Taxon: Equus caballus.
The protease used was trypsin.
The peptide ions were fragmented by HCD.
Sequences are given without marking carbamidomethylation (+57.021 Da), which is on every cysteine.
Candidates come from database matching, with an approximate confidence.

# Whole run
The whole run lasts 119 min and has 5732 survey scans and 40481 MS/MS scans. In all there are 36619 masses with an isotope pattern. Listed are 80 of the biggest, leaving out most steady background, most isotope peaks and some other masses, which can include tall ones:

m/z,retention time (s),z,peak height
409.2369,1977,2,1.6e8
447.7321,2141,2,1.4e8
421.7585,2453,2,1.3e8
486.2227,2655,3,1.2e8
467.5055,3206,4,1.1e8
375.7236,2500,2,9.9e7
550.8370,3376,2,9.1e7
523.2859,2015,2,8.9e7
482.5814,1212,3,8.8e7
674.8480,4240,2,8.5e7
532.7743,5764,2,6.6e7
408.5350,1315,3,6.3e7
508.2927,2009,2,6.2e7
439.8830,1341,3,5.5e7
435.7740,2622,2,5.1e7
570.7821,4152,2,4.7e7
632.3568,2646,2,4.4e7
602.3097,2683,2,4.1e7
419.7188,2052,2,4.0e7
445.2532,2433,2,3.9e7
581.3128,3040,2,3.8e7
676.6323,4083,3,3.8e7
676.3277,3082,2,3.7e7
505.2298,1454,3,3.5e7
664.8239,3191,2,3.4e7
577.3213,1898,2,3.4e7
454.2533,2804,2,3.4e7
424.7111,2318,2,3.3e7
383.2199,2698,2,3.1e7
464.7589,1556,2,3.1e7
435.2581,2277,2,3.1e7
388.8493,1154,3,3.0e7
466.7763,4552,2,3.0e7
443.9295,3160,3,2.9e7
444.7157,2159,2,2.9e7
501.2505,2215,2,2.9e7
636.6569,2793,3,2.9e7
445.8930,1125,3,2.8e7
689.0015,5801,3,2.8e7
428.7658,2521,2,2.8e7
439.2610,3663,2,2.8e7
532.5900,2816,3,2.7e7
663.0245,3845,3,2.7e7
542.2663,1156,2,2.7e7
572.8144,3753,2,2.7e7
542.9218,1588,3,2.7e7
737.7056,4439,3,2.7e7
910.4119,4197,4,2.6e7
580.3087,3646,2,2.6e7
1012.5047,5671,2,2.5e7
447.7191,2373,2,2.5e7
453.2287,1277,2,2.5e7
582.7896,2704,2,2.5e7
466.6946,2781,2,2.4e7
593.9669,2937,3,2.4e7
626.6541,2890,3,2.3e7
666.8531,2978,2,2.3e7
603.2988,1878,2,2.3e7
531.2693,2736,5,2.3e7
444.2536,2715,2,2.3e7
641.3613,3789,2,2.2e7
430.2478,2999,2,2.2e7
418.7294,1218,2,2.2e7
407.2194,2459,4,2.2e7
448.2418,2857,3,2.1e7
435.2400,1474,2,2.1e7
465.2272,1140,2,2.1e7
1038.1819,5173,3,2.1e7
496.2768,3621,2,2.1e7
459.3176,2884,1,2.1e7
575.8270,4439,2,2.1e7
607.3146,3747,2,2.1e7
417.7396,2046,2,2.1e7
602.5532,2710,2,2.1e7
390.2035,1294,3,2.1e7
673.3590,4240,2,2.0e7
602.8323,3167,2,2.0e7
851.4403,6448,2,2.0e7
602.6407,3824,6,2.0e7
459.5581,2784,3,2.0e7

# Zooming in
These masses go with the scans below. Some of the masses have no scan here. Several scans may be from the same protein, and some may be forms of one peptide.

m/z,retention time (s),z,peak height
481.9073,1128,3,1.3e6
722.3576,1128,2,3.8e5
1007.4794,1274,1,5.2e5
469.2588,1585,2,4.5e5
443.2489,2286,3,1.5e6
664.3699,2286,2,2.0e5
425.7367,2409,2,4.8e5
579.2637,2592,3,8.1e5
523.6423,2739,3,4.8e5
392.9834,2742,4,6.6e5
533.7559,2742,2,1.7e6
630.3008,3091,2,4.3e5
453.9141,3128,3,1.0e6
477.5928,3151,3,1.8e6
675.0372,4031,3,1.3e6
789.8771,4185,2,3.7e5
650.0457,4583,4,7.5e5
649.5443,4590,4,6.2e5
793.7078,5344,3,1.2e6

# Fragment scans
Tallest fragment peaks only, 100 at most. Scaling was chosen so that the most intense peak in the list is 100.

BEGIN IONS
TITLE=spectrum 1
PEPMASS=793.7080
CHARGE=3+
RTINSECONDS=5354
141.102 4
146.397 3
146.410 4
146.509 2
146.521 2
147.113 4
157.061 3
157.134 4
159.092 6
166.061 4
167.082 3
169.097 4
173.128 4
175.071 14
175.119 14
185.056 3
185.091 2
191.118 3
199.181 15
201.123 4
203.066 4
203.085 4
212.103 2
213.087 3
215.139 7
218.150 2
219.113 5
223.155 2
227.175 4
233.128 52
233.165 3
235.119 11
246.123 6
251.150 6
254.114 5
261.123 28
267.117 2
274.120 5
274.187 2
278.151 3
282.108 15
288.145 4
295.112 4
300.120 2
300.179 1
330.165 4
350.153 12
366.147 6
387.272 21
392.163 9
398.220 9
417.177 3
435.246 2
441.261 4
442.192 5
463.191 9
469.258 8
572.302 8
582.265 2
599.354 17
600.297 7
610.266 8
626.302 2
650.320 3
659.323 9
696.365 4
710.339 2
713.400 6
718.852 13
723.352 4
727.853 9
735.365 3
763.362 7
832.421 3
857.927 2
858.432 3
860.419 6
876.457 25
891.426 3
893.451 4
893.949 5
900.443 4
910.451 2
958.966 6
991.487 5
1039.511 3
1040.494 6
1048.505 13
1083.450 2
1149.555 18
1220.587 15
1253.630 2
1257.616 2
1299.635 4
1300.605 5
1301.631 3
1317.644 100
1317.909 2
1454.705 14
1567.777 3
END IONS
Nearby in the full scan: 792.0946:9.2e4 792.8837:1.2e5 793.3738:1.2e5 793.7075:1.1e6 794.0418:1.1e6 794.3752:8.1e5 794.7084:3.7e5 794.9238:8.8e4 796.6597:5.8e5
Fragment assignments: 175.119 y1 +R, 274.187 y2 +V, 387.272 y3 +L, 599.354 y5 +PD, 300.179 y5++, 713.400 y6 +N, 876.457 y7 +Y, 991.487 y8 +D, 1048.505 y9 +G, 1149.555 y10 +T, 1220.587 y11 +A, 1317.644 y12 +P, 659.323 y12++, 1454.705 y13 +H, 727.853 y13++, 1567.777 y14 +I, 857.927 y15++ +F, 893.451 y16++ +A, 958.966 y17++ +M, 1040.494 y18++ +Y, 203.066 b2 +DS, 300.120 b3 +P, 696.365 y6-NH3, 1299.635 y12-H2O, 1300.605 y12-NH3, 650.320 y12-H2O++, 718.852 y13-H2O++, 185.056 b2-H2O, 282.108 b3-H2O, 175.071 a2, 141.102 PA-CO internal, 167.082 SP-H2O internal, 169.097 PA internal, 185.091 SP internal, 191.118 AF-CO internal, 203.085 MA internal, 212.103 NP internal, 213.087 PD internal, 219.113 AF internal, 223.155 IH-CO internal, 233.128 PY-CO internal, 235.119 HP internal, 251.150 IH internal, 261.123 PY internal, 267.117 YM-CO internal, 295.112 YM internal, 350.153 MAF internal, 366.147 YMA internal, 392.163 PYM internal, 398.220 FIH internal, 442.192 PATGD internal, 469.258 AFIH internal, 610.266 PYMAF internal, 723.352 PYMAFI internal, 858.432 y15++ 13C, 893.949 y16++ 13C
Proposed peptides: {"DSPYMAFIHPATGDYNPDLVR": "99%"}

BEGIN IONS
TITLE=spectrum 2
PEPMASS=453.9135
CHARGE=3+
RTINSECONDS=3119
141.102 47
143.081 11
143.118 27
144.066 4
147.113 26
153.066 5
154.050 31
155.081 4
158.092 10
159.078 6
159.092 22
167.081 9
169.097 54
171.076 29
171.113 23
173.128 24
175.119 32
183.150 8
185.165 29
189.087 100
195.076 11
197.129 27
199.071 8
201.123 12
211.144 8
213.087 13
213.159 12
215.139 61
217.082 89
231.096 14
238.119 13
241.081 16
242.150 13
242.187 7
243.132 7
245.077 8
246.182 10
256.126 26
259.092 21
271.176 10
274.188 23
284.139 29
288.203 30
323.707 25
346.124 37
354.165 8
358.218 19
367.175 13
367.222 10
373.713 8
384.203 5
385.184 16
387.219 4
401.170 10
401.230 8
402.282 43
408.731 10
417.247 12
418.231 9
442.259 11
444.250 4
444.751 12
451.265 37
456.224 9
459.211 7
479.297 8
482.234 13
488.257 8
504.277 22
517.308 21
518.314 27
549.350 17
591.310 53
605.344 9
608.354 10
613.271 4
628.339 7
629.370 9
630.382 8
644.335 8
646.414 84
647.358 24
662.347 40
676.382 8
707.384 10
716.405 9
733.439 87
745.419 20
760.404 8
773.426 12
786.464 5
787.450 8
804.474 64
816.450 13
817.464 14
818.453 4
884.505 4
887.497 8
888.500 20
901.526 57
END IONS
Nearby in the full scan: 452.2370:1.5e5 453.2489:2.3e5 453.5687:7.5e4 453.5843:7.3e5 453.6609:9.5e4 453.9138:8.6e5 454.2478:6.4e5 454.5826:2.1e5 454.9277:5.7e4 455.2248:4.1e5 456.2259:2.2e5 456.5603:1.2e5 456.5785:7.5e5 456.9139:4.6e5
Fragment assignments: 147.113 y1 +K, 246.182 y2 +V, 402.282 y3 +R, 549.350 y4 +F, 323.707 y5++ +P, 733.439 y6 +S, 367.222 y6++, 804.474 y7 +A, 901.526 y8 +P, 451.265 y8++, 217.082 b2 +SE, 346.124 b3 +E, 459.211 b4 +I, 716.405 y6-NH3, 358.218 y6-H2O++, 786.464 y7-H2O, 787.450 y7-NH3, 884.505 y8-NH3, 442.259 y8-H2O++, 628.339 y11-NH3++, 199.071 b2-H2O, 189.087 a2, 401.230 PFR internal
Proposed peptides: {"SEEIPASPFRVK": "99%"}

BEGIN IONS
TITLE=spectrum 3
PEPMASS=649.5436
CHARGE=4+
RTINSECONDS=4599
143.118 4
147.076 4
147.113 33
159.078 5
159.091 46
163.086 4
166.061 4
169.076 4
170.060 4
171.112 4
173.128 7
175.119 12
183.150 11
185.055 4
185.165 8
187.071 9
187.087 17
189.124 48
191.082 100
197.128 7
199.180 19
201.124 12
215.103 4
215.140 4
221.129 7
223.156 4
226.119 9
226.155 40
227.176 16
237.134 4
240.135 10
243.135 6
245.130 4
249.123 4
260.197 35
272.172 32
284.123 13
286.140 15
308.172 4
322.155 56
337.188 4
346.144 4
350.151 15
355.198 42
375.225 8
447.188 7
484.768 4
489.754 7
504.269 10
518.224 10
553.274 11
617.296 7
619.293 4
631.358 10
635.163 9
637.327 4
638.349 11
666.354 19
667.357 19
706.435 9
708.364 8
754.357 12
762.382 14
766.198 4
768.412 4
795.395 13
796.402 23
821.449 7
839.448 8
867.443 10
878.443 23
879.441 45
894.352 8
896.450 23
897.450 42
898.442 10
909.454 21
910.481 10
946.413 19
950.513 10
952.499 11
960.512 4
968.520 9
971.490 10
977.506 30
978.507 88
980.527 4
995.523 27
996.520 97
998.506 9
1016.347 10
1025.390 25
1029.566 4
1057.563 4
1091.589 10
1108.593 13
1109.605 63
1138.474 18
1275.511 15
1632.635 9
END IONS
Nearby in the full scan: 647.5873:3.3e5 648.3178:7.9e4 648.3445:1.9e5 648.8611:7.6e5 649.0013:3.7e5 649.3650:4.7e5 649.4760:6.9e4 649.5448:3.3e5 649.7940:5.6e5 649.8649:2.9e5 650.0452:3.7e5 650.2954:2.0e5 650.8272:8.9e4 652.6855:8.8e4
Fragment assignments: 147.113 y1 +K, 260.197 y2 +I, 375.225 y3 +D, 504.269 y4 +E, 619.293 y5 +D, 894.352 y7 +CD, 1025.390 y8 +M, 1138.474 y9 +I, 946.413 y16++, 350.151 b2 +YW, 322.155 a2, 159.091 W immonium
Proposed peptides: {"YWPKEPGEYAVHIMCDDEDIK": "99%"}

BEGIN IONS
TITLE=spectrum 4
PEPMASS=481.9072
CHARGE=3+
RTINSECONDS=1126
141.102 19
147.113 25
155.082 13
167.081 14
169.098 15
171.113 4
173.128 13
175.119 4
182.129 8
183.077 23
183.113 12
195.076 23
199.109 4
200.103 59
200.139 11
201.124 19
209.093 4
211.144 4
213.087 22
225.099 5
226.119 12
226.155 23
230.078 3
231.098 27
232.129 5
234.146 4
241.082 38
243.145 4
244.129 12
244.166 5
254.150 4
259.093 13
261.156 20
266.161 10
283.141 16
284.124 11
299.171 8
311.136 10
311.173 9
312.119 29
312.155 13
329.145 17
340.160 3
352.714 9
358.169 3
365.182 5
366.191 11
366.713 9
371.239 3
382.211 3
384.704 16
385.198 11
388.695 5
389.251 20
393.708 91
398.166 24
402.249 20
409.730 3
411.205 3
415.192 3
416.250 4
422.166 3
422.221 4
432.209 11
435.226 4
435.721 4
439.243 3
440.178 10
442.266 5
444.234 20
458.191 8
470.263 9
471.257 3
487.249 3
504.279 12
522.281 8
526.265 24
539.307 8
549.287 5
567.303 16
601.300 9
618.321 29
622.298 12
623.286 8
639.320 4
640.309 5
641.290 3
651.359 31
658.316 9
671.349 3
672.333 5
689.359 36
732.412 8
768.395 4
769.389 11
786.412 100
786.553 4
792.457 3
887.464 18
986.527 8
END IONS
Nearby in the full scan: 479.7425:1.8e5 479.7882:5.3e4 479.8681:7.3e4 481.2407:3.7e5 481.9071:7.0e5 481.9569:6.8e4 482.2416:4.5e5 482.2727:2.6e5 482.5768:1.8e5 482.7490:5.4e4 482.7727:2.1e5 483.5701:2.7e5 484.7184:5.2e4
Fragment assignments: 147.113 y1 +K, 261.156 y2 +N, 389.251 y3 +K, 504.279 y4 +D, 618.321 y5 +N, 689.359 y6 +A, 786.412 y7 +P, 393.708 y7++, 887.464 y8 +T, 444.234 y8++, 986.527 y9 +V, 259.093 b2 +EE, 458.191 b4 +AQ, 243.145 y2-H2O, 244.129 y2-NH3, 371.239 y3-H2O, 487.249 y4-NH3, 601.300 y5-NH3, 671.349 y6-H2O, 672.333 y6-NH3, 768.395 y7-H2O, 769.389 y7-NH3, 384.704 y7-H2O++, 385.198 y7-NH3++, 435.226 y8-H2O++, 435.721 y8-NH3++, 549.287 y10-NH3++, 241.082 b2-H2O, 312.119 b3-H2O, 440.178 b4-H2O, 231.098 a2, 141.102 PA-CO internal, 169.098 PA internal, 171.113 TP-CO internal, 173.128 VT-CO internal, 183.113 VT-H2O internal, 199.109 TP internal, 200.103 AQ internal, 201.124 VT internal, 230.078 ND internal, 283.141 PAN internal, 299.171 AQV internal, 311.136 EAQ-H2O internal, 329.145 EAQ internal, 398.166 PAND internal, 526.265 PANDK internal, 640.309 PANDKN internal
Proposed peptides: {"EEAQVTPANDKNK": "99%"}

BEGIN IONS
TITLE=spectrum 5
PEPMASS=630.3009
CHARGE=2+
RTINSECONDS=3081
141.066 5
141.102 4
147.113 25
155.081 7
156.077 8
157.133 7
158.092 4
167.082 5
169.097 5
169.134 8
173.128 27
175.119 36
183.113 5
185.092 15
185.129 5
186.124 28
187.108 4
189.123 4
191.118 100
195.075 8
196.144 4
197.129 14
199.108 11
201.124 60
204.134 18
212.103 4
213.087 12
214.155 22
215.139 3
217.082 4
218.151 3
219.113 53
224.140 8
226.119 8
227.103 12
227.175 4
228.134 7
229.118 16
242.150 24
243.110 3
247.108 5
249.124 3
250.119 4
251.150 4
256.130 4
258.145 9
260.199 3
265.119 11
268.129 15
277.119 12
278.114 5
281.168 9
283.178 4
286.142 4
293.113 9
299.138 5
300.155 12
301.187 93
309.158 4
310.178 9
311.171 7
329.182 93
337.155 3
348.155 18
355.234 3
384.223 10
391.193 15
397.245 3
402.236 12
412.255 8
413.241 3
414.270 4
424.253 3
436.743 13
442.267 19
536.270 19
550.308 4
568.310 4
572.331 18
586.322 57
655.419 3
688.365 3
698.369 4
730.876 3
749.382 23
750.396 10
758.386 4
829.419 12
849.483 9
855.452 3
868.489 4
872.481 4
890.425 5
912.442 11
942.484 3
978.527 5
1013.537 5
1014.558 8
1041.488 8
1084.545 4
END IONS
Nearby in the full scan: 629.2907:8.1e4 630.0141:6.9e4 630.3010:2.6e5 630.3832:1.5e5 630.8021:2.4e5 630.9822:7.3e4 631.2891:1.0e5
Fragment assignments: 147.113 y1 +K, 204.134 y2 +G, 301.187 y3 +P, 402.236 y4 +T, 586.322 y6 +PS, 749.382 y7 +Y, 912.442 y8 +Y, 1041.488 y9 +E, 219.113 b2 +AF, 348.155 b3 +E, 186.124 y2-H2O, 187.108 y2-NH3, 283.178 y3-H2O, 384.223 y4-H2O, 568.310 y6-H2O, 191.118 a2, 256.130 TPG internal, 268.129 PST-H2O internal, 286.142 PST internal
Proposed peptides: {"AFEYYPSTPGK": "99%"}

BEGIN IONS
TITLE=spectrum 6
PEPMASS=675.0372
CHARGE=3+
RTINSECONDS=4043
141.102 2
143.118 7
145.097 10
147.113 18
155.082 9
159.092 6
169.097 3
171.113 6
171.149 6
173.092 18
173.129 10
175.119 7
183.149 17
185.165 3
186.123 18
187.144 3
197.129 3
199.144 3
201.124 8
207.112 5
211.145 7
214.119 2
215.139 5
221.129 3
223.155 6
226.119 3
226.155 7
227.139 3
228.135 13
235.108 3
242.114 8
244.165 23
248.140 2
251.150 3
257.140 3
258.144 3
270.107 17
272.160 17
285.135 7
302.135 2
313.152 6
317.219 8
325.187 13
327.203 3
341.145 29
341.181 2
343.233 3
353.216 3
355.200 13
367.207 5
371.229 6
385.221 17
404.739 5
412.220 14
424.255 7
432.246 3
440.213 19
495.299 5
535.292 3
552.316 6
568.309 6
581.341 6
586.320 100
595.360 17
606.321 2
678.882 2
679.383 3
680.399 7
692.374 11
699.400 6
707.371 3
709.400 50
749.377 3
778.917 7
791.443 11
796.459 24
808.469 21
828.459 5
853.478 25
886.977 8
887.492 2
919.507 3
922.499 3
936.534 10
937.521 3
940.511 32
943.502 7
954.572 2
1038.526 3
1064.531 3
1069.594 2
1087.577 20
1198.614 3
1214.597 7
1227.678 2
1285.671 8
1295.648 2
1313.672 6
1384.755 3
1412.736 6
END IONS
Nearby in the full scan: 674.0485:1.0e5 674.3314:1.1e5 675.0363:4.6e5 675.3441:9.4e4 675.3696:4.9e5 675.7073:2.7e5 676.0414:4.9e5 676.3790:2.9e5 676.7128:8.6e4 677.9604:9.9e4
Fragment assignments: 147.113 y1 +K, 317.219 y3 +AV, 432.246 y4 +D, 586.320 y6 +PG, 699.400 y7 +L, 796.459 y8 +P, 853.478 y9 +G, 940.511 y10 +S, 1087.577 y11 +F, 919.507 y18++, 385.221 b5, 595.360 b7 +PL, 709.400 b8 +N, 355.200 b8++, 808.469 b9 +V, 404.739 b9++, 936.534 b10 +Q, 568.309 y6-H2O, 922.499 y10-H2O, 535.292 y11-H2O++, 1198.614 y12-NH3, 367.207 b5-H2O, 692.374 b8-NH3, 791.443 b9-NH3, 141.102 AP-CO internal, 143.118 AV-CO internal, 155.082 GP internal, 169.097 AP internal, 171.113 AV internal, 183.149 PL-CO internal, 186.123 GK internal, 207.112 FS-CO internal, 211.145 PL internal, 214.119 NV internal, 228.135 LN internal, 235.108 FS internal, 242.114 SGP internal, 270.107 PGD internal, 325.187 PLN internal, 327.203 LNV internal, 341.145 PGDA internal, 424.255 PLNV internal, 440.213 PGDAV internal, 552.316 PLNVQ internal
Proposed peptides: {"GAGKAPLNVQFSGPLPGDAVK": "99%"}

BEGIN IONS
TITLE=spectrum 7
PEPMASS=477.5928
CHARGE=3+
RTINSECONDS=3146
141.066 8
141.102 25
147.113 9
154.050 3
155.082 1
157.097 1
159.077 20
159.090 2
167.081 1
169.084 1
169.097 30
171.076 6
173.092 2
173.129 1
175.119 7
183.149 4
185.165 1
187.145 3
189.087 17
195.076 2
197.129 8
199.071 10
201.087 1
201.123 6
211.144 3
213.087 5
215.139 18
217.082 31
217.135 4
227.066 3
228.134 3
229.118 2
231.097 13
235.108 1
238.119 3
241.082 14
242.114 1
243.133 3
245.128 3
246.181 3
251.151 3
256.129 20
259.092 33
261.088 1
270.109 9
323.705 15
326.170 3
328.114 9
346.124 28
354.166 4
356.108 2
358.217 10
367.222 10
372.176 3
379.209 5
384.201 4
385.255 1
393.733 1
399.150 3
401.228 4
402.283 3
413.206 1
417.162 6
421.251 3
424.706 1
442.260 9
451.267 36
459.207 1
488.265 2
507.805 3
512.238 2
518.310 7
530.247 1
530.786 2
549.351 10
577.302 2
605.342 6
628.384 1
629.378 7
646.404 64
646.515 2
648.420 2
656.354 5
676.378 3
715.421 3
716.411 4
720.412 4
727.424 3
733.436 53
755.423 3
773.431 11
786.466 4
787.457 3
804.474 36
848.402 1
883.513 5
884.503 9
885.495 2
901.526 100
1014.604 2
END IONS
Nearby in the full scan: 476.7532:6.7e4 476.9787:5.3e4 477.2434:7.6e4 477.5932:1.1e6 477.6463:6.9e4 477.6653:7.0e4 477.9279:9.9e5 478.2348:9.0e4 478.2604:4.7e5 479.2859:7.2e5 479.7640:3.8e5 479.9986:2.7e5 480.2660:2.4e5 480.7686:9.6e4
Against scan 2, this peptide measures about 71.04 Da heavier. The peaks in common include that scan's y3, y4, y5++, y6, y6++, y7, y8 and y8++. Moved by the same mass: that scan's b3 to 417.162 (b4 here), b4 to 530.247 (b5 here).
Fragment assignments: 147.113 y1 +K, 246.181 y2 +V, 402.283 y3 +R, 549.351 y4 +F, 646.404 y5 +P, 323.705 y5++, 733.436 y6 +S, 367.222 y6++, 804.474 y7 +A, 901.526 y8 +P, 451.267 y8++, 1014.604 y9 +I, 507.805 y9++, 159.077 b2 +AS, 417.162 b4 +EE, 530.247 b5 +I, 385.255 y3-NH3, 629.378 y5-NH3, 715.421 y6-H2O, 716.411 y6-NH3, 358.217 y6-H2O++, 786.466 y7-H2O, 393.733 y7-H2O++, 883.513 y8-H2O, 884.503 y8-NH3, 442.260 y8-H2O++, 141.066 b2-H2O, 270.109 b3-H2O, 399.150 b4-H2O, 512.238 b5-H2O, 141.102 PA-CO internal, 169.097 PA internal, 183.149 IP-CO internal, 189.087 SE-CO internal, 199.071 SE-H2O internal, 211.144 IP internal, 215.139 EI-CO internal, 217.082 SE internal, 217.135 PF-CO internal, 231.097 EE-CO internal, 238.119 PAS-H2O internal, 241.082 EE-H2O internal, 243.133 EI internal, 245.128 PF internal, 256.129 PAS internal, 259.092 EE internal, 328.114 SEE-H2O internal, 346.124 SEE internal, 354.166 EEI-H2O internal, 372.176 EEI internal, 401.228 PFR internal, 459.207 SEEI internal, 488.265 SPFR internal, 656.354 PASPFR internal
Proposed peptides: {"ASEEIPASPFRVK": "99%"}

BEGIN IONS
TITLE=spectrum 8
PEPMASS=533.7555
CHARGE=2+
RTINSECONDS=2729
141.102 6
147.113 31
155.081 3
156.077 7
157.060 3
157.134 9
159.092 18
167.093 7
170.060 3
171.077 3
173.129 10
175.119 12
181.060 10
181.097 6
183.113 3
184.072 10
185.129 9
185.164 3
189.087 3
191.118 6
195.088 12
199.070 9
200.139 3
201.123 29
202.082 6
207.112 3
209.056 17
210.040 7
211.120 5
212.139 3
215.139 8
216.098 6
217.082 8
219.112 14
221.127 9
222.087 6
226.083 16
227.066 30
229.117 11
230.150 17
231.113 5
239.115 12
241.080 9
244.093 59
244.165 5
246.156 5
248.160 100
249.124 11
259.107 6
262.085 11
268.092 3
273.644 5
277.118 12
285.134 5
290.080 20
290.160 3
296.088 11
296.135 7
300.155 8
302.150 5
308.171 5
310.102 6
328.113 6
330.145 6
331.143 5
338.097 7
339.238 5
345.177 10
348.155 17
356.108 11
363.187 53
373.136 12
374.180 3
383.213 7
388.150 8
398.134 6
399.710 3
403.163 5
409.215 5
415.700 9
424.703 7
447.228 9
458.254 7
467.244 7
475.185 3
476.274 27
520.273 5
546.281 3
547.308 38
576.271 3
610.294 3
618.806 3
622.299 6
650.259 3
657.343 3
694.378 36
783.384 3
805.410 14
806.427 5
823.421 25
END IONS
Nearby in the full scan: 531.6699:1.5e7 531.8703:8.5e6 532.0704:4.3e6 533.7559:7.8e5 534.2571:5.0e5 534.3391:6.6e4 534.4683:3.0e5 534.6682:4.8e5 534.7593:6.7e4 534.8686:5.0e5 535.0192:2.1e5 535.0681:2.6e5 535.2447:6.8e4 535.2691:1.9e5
Fragment assignments: 147.113 y1 +K, 248.160 y2 +T, 363.187 y3 +D, 476.274 y4 +I, 547.308 y5 +A, 694.378 y6 +F, 823.421 y7 +E, 244.093 b2 +DQ, 373.136 b3 +E, 230.150 y2-H2O, 345.177 y3-H2O, 805.410 y7-H2O, 226.083 b2-H2O, 227.066 b2-NH3, 356.108 b3-NH3, 216.098 a2, 157.134 AI-CO internal, 185.129 AI internal, 189.087 DT-CO internal, 191.118 FA-CO internal, 199.070 DT-H2O internal, 201.123 ID-CO internal, 217.082 DT internal, 219.112 FA internal, 229.117 ID internal, 249.124 EF-CO internal, 259.107 EF-H2O internal, 277.118 EF internal, 300.155 AID internal, 330.145 EFA-H2O internal, 348.155 EFA internal
Proposed peptides: {"DQEFAIDTK": "99%"}

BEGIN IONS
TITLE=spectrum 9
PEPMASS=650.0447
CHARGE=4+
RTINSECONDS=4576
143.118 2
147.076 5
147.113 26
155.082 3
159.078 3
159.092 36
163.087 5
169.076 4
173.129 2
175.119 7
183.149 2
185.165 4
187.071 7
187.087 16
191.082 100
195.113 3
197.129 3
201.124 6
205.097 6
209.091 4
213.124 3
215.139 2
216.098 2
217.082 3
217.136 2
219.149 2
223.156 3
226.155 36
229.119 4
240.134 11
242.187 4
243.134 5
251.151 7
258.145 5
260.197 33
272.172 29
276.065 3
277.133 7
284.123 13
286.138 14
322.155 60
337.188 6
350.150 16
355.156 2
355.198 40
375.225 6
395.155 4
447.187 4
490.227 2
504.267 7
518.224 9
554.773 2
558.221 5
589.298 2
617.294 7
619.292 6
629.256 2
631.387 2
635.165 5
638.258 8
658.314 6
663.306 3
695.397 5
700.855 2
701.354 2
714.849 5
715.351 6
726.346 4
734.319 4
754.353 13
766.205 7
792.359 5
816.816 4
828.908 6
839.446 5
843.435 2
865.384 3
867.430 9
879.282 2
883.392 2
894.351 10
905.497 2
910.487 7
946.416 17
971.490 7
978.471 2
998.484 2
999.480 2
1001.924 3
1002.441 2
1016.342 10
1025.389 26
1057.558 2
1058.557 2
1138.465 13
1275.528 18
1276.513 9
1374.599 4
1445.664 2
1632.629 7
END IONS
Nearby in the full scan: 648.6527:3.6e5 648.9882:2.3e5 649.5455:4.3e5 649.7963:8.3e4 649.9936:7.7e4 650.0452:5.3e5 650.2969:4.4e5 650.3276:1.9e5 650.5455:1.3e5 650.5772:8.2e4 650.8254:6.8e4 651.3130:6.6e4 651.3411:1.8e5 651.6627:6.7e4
Fragment assignments: 147.113 y1 +K, 260.197 y2 +I, 375.225 y3 +D, 504.267 y4 +E, 619.292 y5 +D, 734.319 y6 +D, 894.351 y7 +C, 1025.389 y8 +M, 1138.465 y9 +I, 1275.528 y10 +H, 1374.599 y11 +V, 946.416 y16++, 350.150 b2 +YW, 242.187 y2-H2O, 629.256 y10-H2O++, 1001.924 y17-H2O++, 322.155 a2, 284.123 EPG internal, 337.188 PKE-H2O internal, 355.198 PKE internal, 447.187 PGEY internal, 518.224 PGEYA internal, 617.294 PGEYAV internal, 159.092 W immonium
Proposed peptides: {"YWPKEPGEYAVHIMCDDEDIK at M+2": "99%"}

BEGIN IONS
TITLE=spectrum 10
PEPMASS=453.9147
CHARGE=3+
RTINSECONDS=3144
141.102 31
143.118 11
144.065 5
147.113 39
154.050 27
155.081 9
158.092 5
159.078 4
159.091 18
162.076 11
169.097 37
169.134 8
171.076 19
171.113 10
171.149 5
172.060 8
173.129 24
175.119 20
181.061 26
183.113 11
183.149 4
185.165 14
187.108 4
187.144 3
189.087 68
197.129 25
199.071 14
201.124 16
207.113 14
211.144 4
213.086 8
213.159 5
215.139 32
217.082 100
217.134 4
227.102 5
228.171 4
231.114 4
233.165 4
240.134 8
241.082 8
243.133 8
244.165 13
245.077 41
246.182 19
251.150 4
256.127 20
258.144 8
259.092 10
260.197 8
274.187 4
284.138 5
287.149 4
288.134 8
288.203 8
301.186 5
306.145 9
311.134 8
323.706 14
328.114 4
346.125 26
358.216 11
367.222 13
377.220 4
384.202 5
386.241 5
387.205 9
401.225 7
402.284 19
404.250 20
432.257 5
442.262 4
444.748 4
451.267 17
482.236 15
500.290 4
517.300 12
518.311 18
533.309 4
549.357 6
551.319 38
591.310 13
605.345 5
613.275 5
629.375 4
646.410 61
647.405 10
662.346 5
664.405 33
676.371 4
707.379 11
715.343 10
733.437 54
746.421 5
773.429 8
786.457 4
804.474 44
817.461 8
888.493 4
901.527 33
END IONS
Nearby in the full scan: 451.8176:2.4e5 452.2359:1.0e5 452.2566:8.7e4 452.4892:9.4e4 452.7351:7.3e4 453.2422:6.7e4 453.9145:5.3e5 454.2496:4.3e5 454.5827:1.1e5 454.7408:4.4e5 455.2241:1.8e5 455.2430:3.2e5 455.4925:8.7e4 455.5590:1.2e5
Same precursor as scan 2 and at about the same time. Shared peaks include that scan's y3, y4, y5++, y6, y6++, y7, y8 and y8++.
Fragment assignments: 147.113 y1 +K, 246.182 y2 +V, 402.284 y3 +R, 549.357 y4 +F, 646.410 y5 +P, 323.706 y5++, 733.437 y6 +S, 367.222 y6++, 804.474 y7 +A, 901.527 y8 +P, 451.267 y8++, 217.082 b2 +SE, 346.125 b3 +E, 228.171 y2-H2O, 629.375 y5-NH3, 358.216 y6-H2O++, 786.457 y7-H2O, 442.262 y8-H2O++, 199.071 b2-H2O, 328.114 b3-H2O, 189.087 a2, 256.127 PAS internal
Proposed peptides: {"SEEIPASPFRVK": "99%"}

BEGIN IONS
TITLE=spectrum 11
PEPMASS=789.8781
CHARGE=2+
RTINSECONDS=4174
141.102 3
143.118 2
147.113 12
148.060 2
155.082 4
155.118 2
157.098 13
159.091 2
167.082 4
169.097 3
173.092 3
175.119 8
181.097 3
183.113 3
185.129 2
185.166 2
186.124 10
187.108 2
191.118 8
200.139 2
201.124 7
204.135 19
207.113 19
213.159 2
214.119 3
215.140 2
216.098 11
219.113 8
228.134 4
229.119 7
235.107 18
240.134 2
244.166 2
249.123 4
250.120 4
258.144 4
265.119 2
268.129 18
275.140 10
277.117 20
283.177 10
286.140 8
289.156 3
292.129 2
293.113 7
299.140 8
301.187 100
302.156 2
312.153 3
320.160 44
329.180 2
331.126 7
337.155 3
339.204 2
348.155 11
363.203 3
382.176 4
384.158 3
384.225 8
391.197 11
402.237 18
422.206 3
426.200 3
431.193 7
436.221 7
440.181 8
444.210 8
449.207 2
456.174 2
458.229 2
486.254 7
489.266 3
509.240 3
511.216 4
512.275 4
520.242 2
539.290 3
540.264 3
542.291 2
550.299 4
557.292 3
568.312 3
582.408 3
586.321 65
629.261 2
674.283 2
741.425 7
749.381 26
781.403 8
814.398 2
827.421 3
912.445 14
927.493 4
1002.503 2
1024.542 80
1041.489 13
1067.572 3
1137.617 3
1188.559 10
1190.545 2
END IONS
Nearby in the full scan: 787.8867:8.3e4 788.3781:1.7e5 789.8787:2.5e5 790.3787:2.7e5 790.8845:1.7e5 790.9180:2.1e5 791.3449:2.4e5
Against scan 5, this peptide measures about 319.15 Da heavier. Recurring here: that scan's y1, y2, y3, y4, y6, y7, y8 and y9.
Fragment assignments: 147.113 y1 +K, 204.135 y2 +G, 301.187 y3 +P, 402.237 y4 +T, 489.266 y5 +S, 586.321 y6 +P, 749.381 y7 +Y, 912.445 y8 +Y, 1041.489 y9 +E, 1188.559 y10 +F, 157.098 b2 +GV, 320.160 b3 +Y, 391.197 b4 +A, 186.124 y2-H2O, 187.108 y2-NH3, 283.177 y3-H2O, 384.225 y4-H2O, 568.312 y6-H2O, 363.203 a4, 155.082 PG internal, 191.118 AF-CO internal, 207.113 YA-CO internal, 219.113 AF internal, 235.107 YA internal, 249.123 FE-CO internal, 265.119 EY-CO internal, 268.129 PST-H2O internal, 277.117 FE internal, 286.140 PST internal, 293.113 EY internal, 348.155 AFE internal, 382.176 YAF internal, 440.181 FEY internal, 449.207 YPST internal, 456.174 EYY internal, 511.216 YAFE internal
Proposed peptides: {"GVYAFEYYPSTPGK": "99%"}

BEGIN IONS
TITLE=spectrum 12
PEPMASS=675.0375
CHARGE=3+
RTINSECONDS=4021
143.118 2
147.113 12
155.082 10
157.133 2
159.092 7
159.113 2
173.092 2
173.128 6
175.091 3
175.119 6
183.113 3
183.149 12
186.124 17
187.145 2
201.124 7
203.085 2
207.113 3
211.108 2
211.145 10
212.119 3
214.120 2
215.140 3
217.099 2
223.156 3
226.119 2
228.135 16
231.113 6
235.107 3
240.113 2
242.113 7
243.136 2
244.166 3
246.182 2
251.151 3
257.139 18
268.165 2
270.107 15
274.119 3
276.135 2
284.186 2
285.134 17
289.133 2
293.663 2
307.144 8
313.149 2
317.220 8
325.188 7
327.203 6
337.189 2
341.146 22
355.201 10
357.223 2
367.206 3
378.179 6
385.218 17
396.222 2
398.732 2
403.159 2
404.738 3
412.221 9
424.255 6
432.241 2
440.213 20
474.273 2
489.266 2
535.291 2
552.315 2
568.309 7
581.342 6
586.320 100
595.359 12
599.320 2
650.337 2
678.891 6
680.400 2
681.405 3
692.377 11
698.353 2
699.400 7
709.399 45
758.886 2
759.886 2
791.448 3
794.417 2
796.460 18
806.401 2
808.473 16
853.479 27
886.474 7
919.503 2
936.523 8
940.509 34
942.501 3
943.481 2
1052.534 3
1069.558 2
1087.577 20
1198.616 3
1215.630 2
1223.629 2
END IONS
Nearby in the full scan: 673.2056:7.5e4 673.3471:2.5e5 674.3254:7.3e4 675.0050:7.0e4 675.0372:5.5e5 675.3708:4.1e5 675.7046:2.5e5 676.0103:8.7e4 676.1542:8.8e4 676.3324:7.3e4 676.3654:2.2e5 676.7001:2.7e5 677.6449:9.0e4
The same precursor as scan 6 and at about the same time. Recurring here: that scan's y4, y6, y7, y8, y9, y10, y11 and y18++.
Fragment assignments: 147.113 y1 +K, 246.182 y2 +V, 317.220 y3 +A, 159.113 y3++, 432.241 y4 +D, 489.266 y5 +G, 586.320 y6 +P, 293.663 y6++, 699.400 y7 +L, 796.460 y8 +P, 398.732 y8++, 853.479 y9 +G, 940.509 y10 +S, 1087.577 y11 +F, 1215.630 y12 +Q, 919.503 y18++, 385.218 b5, 595.359 b7 +PL, 709.399 b8 +N, 355.201 b8++, 808.473 b9 +V, 404.738 b9++, 936.523 b10 +Q, 568.309 y6-H2O, 1069.558 y11-H2O, 535.291 y11-H2O++, 1198.616 y12-NH3, 599.320 y12-H2O++, 367.206 b5-H2O, 692.377 b8-NH3, 791.448 b9-NH3, 396.222 b9-NH3++, 357.223 a5, 681.405 a8, 155.082 GP internal, 183.149 PL-CO internal, 186.124 GK internal, 207.113 FS-CO internal, 211.145 PL internal, 214.120 NV internal, 217.099 FS-H2O internal, 228.135 LN internal, 235.107 FS internal, 242.113 SGP internal, 268.165 GPL internal, 270.107 PGD internal, 276.135 QF internal, 325.188 PLN internal, 327.203 LNV internal, 341.146 PGDA internal, 424.255 PLNV internal, 440.213 PGDAV internal, 552.315 PLNVQ internal
Proposed peptides: {"GAGKAPLNVQFSGPLPGDAVK": "99%"}

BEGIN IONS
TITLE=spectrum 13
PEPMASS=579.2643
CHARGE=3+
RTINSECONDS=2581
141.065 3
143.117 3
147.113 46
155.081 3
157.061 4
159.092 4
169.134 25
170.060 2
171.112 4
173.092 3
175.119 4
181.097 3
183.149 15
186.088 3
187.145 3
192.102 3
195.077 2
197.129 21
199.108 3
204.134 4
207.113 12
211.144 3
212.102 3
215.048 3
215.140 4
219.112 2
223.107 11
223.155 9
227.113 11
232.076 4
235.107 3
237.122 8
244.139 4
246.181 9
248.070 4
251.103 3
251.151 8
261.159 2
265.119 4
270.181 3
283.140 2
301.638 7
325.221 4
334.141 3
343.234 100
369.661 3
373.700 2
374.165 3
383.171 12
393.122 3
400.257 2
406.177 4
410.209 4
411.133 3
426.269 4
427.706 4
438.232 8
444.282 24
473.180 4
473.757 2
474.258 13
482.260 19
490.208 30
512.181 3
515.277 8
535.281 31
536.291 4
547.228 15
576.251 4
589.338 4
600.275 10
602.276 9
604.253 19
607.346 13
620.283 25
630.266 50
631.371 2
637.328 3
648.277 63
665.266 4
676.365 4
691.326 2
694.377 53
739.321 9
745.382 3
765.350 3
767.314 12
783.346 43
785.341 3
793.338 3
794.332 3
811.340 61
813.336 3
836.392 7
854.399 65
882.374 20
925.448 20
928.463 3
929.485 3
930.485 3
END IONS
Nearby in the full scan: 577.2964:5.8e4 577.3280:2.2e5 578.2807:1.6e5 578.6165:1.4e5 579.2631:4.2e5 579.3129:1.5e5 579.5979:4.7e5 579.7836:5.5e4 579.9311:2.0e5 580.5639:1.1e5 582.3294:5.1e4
Fragment assignments: 147.113 y1 +K, 246.181 y2 +V, 343.234 y3 +P, 444.282 y4 +T, 607.346 y5 +Y, 694.377 y6 +S, 854.399 y7 +C, 427.706 y7++, 925.448 y8 +A, 244.139 b2 +SR, 490.208 b4 +MD, 547.228 b5 +G, 648.277 b6 +T, 811.340 b7 +Y, 406.177 b7++, 882.374 b8 +A, 325.221 y3-H2O, 426.269 y4-H2O, 589.338 y5-H2O, 676.365 y6-H2O, 836.392 y7-H2O, 227.113 b2-NH3, 473.180 b4-NH3, 630.266 b6-H2O, 793.338 b7-H2O, 620.283 a6, 783.346 a7, 169.134 PV-CO internal, 171.112 TP-CO internal, 181.097 TP-H2O internal, 197.129 PV internal, 199.108 TP internal, 207.113 YA-CO internal, 223.107 SY-CO internal, 232.076 AC internal, 235.107 YA internal, 237.122 TY-CO internal, 248.070 CS internal, 251.103 SY internal, 265.119 TY internal, 393.122 CSY-H2O internal, 411.133 CSY internal, 512.181 CSYT internal
Proposed peptides: {"SRMDGTYACSYTPVK": "99%"}

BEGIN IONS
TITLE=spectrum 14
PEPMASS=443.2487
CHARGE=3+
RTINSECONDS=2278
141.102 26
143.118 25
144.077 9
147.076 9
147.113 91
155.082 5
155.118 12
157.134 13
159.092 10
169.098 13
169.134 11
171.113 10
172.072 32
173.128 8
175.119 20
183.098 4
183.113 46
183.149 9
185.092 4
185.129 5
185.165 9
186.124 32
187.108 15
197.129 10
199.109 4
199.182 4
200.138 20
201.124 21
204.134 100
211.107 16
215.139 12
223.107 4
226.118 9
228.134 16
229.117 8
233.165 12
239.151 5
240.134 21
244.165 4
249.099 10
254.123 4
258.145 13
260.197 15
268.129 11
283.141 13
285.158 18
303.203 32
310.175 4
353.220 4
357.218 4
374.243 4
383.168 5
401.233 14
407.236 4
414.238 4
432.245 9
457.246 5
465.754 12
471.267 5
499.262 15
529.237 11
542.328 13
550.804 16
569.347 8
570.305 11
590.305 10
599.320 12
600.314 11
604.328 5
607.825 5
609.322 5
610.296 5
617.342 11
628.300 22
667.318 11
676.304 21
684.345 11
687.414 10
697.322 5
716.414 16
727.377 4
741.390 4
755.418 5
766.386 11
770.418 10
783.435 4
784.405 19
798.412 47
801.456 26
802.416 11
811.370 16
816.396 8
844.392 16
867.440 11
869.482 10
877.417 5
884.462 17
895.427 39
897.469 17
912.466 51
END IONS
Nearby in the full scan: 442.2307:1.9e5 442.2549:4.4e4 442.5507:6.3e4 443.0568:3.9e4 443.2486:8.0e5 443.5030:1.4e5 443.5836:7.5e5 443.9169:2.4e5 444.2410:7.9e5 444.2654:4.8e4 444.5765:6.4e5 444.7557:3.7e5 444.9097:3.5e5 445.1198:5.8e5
Fragment assignments: 147.113 y1 +K, 204.134 y2 +G, 303.203 y3 +V, 432.245 y4 +E, 687.414 y6 +RV, 801.456 y7 +N, 401.233 y7++, 465.754 y8++ +E, 550.804 y10++ +GL, 607.825 y11++ +N, 228.134 b2 +IN, 285.158 b3 +G, 186.124 y2-H2O, 187.108 y2-NH3, 414.238 y4-H2O, 599.320 y11-NH3++, 211.107 b2-NH3, 268.129 b3-NH3, 200.138 a2, 499.262 ENRV internal
Proposed peptides: {"INGLENRVEVGK": "99%"}

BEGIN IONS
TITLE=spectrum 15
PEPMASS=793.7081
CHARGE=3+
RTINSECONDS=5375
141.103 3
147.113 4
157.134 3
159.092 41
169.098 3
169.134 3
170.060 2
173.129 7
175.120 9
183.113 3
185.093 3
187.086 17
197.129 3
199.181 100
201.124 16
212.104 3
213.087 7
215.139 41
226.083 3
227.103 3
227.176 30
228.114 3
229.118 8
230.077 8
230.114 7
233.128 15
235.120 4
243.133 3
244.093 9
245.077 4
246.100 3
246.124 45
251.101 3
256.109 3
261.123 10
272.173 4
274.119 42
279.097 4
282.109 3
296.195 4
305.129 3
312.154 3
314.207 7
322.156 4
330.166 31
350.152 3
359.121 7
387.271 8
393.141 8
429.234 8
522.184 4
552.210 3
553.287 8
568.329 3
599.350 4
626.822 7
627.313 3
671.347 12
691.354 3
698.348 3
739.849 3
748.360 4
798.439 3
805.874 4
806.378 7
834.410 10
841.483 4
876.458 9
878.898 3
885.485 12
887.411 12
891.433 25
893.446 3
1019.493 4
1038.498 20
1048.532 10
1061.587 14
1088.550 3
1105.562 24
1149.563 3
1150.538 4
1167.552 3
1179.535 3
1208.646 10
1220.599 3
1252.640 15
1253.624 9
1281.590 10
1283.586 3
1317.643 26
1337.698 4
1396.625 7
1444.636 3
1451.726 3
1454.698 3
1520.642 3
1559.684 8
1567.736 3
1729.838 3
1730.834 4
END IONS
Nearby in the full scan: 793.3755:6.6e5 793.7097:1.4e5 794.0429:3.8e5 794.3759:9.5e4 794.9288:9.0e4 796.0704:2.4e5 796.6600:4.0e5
The same precursor as scan 1 and at about the same time. The peaks in common include scan 1's y3, y5, y7, y10, y11, y12, y13 and y16++.
Fragment assignments: 175.120 y1 +R, 387.271 y3 +LV, 599.350 y5 +PD, 876.458 y7 +YN, 1149.563 y10 +TGD, 1220.599 y11 +A, 1317.643 y12 +P, 1454.698 y13 +H, 893.446 y16++ +AFI, 282.109 b3-H2O
Proposed peptides: {"DSPYMAFIHPATGDYNPDLVR": "90%"}

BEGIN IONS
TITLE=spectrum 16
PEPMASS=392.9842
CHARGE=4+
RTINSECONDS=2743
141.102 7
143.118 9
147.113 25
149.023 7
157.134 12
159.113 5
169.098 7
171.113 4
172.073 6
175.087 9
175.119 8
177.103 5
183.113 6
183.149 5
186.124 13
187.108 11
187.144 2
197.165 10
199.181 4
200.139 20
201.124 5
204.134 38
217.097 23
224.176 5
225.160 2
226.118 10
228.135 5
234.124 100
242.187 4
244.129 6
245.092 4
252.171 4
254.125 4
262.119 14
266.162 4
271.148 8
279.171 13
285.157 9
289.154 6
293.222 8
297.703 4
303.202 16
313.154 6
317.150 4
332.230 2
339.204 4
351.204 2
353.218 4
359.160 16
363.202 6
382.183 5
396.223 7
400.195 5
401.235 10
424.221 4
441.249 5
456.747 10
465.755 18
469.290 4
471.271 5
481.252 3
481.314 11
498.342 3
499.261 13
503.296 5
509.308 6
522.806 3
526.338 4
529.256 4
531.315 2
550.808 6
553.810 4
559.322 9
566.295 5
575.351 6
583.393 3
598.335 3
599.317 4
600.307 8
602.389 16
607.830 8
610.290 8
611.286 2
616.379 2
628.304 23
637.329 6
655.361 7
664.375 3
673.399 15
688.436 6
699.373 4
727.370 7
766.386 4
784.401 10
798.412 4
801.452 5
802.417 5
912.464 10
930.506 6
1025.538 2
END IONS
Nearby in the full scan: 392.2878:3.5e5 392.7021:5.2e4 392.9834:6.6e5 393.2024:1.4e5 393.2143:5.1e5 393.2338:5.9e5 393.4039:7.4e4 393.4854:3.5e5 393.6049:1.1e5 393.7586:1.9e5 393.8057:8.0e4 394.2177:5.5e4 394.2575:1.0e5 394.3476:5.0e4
Relative to scan 14, this peptide measures about 241.18 Da heavier. Shared peaks include scan 14's y1, y2, y3, y7, y7++, y8++, y10++ and y11++. Moved by the same mass: scan 14's b3 to 526.338 (b5 here).
Fragment assignments: 147.113 y1 +K, 204.134 y2 +G, 303.202 y3 +V, 531.315 y5 +VE, 266.162 y5++, 801.452 y7 +NR, 401.235 y7++, 930.506 y8 +E, 465.755 y8++, 550.808 y10++ +GL, 607.830 y11++ +N, 664.375 y12++ +I, 242.187 b2 +IK, 526.338 b5 +ING, 186.124 y2-H2O, 187.108 y2-NH3, 456.747 y8-H2O++, 599.317 y11-NH3++, 655.361 y12-H2O++, 224.176 b2-H2O, 225.160 b2-NH3, 509.308 b5-NH3, 498.342 a5, 285.157 ING internal, 382.183 ENR-H2O internal, 400.195 ENR internal, 499.261 ENRV internal
Proposed peptides: {"IKINGLENRVEVGK": "99%"}

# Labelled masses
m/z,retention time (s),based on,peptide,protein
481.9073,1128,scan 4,EEAQVTPANDKNK,FLNB
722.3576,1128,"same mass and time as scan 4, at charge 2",EEAQVTPANDKNK,FLNB
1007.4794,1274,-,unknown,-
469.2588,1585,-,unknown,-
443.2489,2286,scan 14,INGLENRVEVGK,FLNB
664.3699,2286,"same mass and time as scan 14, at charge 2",INGLENRVEVGK,FLNB
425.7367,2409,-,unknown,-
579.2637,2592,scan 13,SRMDGTYACSYTPVK,FLNB
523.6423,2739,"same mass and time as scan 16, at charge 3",IKINGLENRVEVGK,FLNB
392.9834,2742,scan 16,IKINGLENRVEVGK,FLNB
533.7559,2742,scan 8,DQEFAIDTK,FLNB
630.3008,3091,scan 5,AFEYYPSTPGK,FLNB
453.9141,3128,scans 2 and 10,SEEIPASPFRVK,FLNB
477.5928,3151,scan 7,ASEEIPASPFRVK,FLNB
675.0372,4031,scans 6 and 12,GAGKAPLNVQFSGPLPGDAVK,FLNB
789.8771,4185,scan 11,GVYAFEYYPSTPGK,FLNB
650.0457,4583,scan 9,YWPKEPGEYAVHIMCDDEDIK at M+2,FLNB
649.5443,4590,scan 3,YWPKEPGEYAVHIMCDDEDIK,FLNB
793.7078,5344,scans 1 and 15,DSPYMAFIHPATGDYNPDLVR,FLNB

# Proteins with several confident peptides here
- Scans 1, 2, 3, 4, 5, 6, 7, 8, 9, 10, 11, 12, 13, 14, 15 and 16: 12 peptides of Filamin B (FLNB, A0A5F5PVA4). These scans cover residues 301-313, 509-522, 608-649, 698-712, 826-838, 874-894 and 947-969 of its 2633 residues.